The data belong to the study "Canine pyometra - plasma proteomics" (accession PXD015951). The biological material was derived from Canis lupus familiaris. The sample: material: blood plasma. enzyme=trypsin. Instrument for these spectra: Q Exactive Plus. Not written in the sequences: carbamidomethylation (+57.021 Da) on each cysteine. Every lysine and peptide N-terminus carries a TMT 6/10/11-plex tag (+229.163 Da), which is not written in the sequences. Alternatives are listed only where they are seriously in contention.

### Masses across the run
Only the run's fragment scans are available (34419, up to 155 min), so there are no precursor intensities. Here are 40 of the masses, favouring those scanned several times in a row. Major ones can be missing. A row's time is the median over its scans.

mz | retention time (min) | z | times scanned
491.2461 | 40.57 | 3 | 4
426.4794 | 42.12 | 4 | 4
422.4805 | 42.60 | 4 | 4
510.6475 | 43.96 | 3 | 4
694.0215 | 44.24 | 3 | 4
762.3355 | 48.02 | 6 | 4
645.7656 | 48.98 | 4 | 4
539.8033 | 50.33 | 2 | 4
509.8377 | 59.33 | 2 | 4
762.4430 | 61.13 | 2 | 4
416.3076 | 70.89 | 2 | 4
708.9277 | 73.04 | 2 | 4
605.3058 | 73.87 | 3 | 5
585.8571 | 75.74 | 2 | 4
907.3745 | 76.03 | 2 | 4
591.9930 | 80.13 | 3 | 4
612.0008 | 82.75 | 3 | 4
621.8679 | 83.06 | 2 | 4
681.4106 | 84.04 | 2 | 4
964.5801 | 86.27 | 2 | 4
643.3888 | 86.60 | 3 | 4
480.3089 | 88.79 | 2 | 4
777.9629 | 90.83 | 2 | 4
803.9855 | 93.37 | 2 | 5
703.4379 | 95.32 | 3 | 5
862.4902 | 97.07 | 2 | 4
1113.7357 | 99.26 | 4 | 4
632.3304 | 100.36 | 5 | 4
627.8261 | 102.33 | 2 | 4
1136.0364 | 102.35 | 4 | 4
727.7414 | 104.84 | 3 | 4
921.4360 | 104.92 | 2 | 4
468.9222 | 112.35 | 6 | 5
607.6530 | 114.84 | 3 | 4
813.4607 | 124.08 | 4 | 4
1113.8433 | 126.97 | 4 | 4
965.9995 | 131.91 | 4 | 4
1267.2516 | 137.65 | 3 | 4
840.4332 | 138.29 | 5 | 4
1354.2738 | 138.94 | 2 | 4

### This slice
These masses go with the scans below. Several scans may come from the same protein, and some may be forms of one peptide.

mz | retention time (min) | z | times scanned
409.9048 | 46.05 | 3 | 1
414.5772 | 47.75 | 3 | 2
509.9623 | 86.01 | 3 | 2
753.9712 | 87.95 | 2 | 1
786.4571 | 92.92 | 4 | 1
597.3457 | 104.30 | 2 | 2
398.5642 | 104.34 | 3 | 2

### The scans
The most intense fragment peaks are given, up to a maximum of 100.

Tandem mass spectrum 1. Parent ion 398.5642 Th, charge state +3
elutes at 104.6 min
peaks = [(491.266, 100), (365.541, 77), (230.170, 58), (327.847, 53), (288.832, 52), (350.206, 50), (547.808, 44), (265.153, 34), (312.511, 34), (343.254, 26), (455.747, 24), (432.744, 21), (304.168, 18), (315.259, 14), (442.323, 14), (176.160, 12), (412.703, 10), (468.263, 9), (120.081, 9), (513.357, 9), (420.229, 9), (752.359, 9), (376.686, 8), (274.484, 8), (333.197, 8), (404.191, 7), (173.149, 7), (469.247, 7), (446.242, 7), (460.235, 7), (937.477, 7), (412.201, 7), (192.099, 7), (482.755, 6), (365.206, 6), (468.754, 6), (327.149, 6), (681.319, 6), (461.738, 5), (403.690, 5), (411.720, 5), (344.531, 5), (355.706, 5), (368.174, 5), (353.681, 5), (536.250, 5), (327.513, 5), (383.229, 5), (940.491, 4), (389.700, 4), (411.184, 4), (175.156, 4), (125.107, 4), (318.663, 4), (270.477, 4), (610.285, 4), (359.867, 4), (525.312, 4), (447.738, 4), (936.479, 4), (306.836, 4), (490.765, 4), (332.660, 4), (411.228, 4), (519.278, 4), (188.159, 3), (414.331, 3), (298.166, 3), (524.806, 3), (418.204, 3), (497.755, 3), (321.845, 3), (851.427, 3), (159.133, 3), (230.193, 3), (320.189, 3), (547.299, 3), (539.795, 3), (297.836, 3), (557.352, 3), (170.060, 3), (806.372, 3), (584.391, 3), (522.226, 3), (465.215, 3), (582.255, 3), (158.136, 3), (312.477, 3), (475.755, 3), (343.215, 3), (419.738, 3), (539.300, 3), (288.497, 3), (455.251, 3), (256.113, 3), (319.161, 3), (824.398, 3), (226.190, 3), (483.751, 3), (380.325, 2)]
Ion assignments: y5 (610.29), y6 (681.32), y7 (752.36), y7^2 (376.69), y8 (851.43), b1 (343.25), b2 (442.32), b3 (513.36), b4 (584.39), y4-NH3 (536.25), y6-NH3^2 (332.66), y7-NH3^2 (368.17), a1 (315.26), a2 (414.33)
Leading candidate: LVAAGSYQR [0.60]

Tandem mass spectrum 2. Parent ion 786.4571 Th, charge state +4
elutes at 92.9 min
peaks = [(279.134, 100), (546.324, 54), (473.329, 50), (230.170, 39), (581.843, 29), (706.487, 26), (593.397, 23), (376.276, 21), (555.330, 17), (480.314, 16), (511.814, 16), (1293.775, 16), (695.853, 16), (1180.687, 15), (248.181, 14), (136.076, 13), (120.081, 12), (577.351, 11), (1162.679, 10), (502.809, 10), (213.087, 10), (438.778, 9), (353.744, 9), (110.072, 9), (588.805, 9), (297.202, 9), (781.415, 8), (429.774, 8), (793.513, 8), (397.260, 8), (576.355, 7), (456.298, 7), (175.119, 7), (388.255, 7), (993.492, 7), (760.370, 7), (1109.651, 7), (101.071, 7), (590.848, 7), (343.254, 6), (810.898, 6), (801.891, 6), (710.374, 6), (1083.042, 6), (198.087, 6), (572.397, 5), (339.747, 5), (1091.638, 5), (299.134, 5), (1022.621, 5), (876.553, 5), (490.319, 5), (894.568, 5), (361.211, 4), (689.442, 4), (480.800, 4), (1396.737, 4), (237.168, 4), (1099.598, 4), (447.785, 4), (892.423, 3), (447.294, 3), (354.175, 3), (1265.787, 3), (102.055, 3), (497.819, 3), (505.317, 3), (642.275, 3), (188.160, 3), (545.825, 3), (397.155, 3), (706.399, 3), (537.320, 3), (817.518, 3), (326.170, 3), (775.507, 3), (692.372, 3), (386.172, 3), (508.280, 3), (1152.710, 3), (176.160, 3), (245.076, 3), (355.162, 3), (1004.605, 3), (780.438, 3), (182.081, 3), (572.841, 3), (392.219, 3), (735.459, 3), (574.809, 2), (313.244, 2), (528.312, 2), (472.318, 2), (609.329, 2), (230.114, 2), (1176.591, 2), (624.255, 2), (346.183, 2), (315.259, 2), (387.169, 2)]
Ion assignments: none made
Leading candidate: unassigned

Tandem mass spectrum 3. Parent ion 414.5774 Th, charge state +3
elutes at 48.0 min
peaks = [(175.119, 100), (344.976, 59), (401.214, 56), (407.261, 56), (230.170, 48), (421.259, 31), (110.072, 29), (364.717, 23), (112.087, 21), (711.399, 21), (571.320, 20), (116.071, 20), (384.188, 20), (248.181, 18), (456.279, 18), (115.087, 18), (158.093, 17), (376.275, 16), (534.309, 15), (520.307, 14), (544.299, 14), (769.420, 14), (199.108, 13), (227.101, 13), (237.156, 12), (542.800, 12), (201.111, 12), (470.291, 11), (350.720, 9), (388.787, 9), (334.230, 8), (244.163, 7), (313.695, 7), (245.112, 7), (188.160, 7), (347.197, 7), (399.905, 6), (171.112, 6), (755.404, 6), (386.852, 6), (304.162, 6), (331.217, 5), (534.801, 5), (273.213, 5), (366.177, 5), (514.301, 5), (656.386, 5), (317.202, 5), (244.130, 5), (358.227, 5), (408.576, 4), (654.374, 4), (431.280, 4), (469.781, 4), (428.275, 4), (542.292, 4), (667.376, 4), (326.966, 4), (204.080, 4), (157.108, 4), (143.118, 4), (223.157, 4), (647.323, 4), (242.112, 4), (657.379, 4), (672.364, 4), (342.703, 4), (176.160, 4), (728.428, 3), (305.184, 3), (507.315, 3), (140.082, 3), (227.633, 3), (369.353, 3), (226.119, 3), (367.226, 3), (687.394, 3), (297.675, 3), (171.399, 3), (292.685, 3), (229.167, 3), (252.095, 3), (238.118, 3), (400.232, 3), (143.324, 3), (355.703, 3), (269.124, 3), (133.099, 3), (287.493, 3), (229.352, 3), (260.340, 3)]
Ion assignments: y1 (175.12), y2 (304.16), y3 (401.21), y3^2 (201.11), y4 (514.30), y5 (571.32), y6 (672.36), y7 (769.42), b1 (317.20), b2^2 (237.16), b5 (728.43), b5^2 (364.72), b6^2 (421.26), b7^2 (469.78), b8^2 (534.31), y1-H2O (157.11), y1-NH3 (158.09), y3-NH3 (384.19), b2-NH3 (456.28), b4-NH3 (654.37), b5-NH3 (711.40), parent-H2O^3 (408.58), R-NH3 immonium (112.09), cleaved tag (230.17)
Leading candidate: SRPTGIPER [0.99]

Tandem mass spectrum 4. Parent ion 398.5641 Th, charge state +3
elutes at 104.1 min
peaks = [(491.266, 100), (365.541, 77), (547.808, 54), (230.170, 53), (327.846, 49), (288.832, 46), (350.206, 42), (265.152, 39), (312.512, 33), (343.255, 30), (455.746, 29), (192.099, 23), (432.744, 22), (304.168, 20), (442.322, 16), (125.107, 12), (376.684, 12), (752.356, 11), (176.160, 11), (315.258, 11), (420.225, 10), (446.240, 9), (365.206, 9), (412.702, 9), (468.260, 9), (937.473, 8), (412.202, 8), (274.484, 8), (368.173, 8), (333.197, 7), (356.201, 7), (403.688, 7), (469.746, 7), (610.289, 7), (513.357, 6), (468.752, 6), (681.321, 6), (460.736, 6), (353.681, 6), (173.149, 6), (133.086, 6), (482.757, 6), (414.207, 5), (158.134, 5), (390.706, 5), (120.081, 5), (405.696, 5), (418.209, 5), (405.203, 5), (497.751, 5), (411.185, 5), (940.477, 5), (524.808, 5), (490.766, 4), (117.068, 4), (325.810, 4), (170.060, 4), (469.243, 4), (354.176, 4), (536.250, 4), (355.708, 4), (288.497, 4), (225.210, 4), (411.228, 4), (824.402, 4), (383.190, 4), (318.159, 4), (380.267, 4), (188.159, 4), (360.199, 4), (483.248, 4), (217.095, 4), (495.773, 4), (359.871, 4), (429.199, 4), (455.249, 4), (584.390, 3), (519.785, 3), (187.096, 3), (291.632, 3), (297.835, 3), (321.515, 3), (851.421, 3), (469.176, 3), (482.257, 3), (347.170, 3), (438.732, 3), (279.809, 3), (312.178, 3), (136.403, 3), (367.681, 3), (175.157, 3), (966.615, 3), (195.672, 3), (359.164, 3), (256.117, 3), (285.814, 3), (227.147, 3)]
Ion assignments: y5 (610.29), y6 (681.32), y7 (752.36), y7^2 (376.68), y8 (851.42), b1 (343.26), b2 (442.32), b3 (513.36), b4 (584.39), y4-NH3 (536.25), y7-H2O^2 (367.68), y7-NH3^2 (368.17), a1 (315.26), cleaved tag (230.17)
Leading candidate: LVAAGSYQR [0.50]

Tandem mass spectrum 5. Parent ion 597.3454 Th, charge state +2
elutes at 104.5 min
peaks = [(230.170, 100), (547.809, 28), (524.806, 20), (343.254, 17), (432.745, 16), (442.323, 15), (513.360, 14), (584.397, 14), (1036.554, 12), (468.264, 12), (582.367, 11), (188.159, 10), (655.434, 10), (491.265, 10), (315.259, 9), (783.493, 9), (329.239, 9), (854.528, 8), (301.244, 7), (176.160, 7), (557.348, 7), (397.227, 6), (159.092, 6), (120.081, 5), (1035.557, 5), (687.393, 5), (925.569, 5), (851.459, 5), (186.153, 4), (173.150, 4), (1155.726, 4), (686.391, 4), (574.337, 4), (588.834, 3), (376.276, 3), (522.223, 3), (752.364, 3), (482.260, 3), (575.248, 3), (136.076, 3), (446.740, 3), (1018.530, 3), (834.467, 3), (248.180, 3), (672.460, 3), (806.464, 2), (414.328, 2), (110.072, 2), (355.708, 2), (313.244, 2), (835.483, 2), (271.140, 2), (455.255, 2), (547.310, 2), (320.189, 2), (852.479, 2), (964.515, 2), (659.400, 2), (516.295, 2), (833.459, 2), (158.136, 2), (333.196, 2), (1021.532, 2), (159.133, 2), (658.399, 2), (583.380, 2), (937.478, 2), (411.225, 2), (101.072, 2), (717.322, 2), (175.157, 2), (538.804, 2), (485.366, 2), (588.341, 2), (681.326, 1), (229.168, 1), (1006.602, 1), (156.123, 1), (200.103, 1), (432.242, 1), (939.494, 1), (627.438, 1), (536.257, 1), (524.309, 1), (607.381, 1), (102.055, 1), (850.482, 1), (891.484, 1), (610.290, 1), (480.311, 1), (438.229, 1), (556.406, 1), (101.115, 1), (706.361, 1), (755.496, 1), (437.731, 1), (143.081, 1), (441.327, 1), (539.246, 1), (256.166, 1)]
Ion assignments: y5 (610.29), y6 (681.33), y7 (752.36), b1 (343.25), b2 (442.32), b3 (513.36), b4 (584.40), a1 (315.26), a2 (414.33), a3 (485.37), a4 (556.41), parent-H2O^2 (588.34), parent-NH3^2 (588.83), Q immonium (101.07), Y immonium (136.08), cleaved tag (230.17)
Leading candidate: LVAAGSYQR [0.90]

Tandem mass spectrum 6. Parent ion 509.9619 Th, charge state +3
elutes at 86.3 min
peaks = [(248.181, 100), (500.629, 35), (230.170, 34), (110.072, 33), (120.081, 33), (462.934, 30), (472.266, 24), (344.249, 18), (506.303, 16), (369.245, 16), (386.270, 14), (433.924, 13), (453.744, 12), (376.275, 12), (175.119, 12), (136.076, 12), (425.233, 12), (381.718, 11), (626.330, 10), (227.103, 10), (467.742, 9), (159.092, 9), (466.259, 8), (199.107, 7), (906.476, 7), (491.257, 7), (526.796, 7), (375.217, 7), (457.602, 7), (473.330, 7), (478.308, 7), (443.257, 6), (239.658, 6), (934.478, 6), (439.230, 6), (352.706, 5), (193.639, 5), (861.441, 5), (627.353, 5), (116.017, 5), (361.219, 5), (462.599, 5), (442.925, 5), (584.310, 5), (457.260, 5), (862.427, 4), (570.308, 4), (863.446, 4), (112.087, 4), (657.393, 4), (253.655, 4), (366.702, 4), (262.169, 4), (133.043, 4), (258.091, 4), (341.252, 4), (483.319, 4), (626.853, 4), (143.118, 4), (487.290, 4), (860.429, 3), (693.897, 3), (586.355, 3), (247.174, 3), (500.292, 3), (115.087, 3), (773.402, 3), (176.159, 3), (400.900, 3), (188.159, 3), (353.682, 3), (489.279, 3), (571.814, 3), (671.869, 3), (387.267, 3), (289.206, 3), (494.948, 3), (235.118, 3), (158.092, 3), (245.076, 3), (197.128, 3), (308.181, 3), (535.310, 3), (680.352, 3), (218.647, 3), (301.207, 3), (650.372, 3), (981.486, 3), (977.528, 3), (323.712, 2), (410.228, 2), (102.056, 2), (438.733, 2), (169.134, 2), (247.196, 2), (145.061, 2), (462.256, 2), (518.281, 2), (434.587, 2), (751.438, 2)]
Ion assignments: none made
Leading candidate: unidentified

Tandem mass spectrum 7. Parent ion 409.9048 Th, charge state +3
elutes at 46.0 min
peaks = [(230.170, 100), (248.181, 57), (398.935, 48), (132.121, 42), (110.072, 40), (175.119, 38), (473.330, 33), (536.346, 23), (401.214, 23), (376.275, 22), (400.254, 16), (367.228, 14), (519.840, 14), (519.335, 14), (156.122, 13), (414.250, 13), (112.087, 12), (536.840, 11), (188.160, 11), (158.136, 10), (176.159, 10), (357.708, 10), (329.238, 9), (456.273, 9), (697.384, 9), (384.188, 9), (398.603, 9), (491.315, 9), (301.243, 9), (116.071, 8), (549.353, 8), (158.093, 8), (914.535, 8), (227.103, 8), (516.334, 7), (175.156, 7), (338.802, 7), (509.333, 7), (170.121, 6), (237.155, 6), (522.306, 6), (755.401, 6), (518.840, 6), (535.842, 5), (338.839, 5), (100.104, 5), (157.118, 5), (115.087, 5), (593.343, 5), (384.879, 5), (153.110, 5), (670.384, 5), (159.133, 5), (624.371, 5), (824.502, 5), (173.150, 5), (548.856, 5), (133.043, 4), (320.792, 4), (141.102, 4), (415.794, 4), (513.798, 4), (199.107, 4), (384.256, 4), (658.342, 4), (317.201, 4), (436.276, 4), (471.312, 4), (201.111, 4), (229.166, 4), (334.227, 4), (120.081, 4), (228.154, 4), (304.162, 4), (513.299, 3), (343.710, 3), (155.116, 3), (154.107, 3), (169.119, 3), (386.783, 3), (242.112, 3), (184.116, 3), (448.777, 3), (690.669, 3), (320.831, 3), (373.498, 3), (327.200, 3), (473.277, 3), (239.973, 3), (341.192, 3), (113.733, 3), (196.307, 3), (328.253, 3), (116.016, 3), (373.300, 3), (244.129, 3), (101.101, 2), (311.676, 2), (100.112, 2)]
Ion assignments: y1 (175.12), y2 (304.16), y3 (401.21), y3^2 (201.11), y7 (755.40), b1 (317.20), b2^2 (237.16), b5^2 (357.71), b6^2 (414.25), y1-NH3 (158.09), y3-NH3 (384.19), b2-NH3 (456.27), b5-NH3 (697.38), R-NH3 immonium (112.09), cleaved tag (230.17)
Leading candidate: SRPSGIPER [0.99]

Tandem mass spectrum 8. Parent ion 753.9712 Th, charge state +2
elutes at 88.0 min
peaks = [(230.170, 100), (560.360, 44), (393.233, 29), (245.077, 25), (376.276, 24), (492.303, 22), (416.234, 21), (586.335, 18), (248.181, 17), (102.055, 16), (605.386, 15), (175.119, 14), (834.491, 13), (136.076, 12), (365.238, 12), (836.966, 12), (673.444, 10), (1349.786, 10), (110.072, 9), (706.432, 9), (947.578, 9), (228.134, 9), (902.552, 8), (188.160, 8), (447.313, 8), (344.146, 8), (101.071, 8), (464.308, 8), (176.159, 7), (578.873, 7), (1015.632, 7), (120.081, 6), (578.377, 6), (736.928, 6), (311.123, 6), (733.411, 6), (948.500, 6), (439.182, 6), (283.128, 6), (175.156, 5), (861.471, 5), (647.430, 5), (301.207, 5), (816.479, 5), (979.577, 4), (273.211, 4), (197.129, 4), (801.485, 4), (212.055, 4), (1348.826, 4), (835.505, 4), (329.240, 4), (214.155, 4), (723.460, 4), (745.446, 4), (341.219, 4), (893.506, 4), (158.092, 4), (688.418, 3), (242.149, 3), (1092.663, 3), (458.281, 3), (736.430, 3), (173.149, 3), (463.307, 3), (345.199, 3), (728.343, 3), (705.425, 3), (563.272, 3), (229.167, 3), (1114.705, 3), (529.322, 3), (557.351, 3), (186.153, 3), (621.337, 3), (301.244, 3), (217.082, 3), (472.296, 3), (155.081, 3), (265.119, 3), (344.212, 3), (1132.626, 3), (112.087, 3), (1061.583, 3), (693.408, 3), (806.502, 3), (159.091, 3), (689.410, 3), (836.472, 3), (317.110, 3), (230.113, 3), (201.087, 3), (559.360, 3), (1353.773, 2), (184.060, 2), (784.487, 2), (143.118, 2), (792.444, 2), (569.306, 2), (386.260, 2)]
Ion assignments: y1 (376.28), y2 (463.31), y3 (560.36), y4 (673.44), y6 (902.55), y7 (1015.63), y8 (1114.71), b1 (393.23), b2 (492.30), b3 (605.39), b4 (706.43), b5 (834.49), b6 (947.58), b4-H2O (688.42), b5-H2O (816.48), a1 (365.24), a2 (464.31), a5 (806.50), parent-NH3^2 (745.45), Q immonium (101.07), Y immonium (136.08), cleaved tag (230.17)
Leading candidate: YVLTQLPSK [0.99]

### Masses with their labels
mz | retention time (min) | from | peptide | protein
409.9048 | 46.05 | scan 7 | SRPSGIPER | a variant or close relative of Ig-like domain-containing protein (A0A8I3QB67)
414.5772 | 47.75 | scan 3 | SRPTGIPER | Ig-like domain-containing protein (A0A8I3QB67)
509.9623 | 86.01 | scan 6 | unassigned | -
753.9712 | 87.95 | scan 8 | YVLTQLPSK | Ig-like domain-containing protein (A0A8I3QB67)
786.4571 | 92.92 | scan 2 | unassigned | -
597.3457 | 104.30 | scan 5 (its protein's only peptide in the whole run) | LVAAGSYQR | SLC25A44 (rests on one peptide)
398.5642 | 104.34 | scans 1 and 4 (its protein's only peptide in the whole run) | LVAAGSYQR (uncertain) | SLC25A44, if the peptide is right (rests on one peptide)

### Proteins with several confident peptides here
- Scans 3, 7 and 8: 3 peptides of Ig-like domain-containing protein (A0A8I3QB67) or of its close relatives.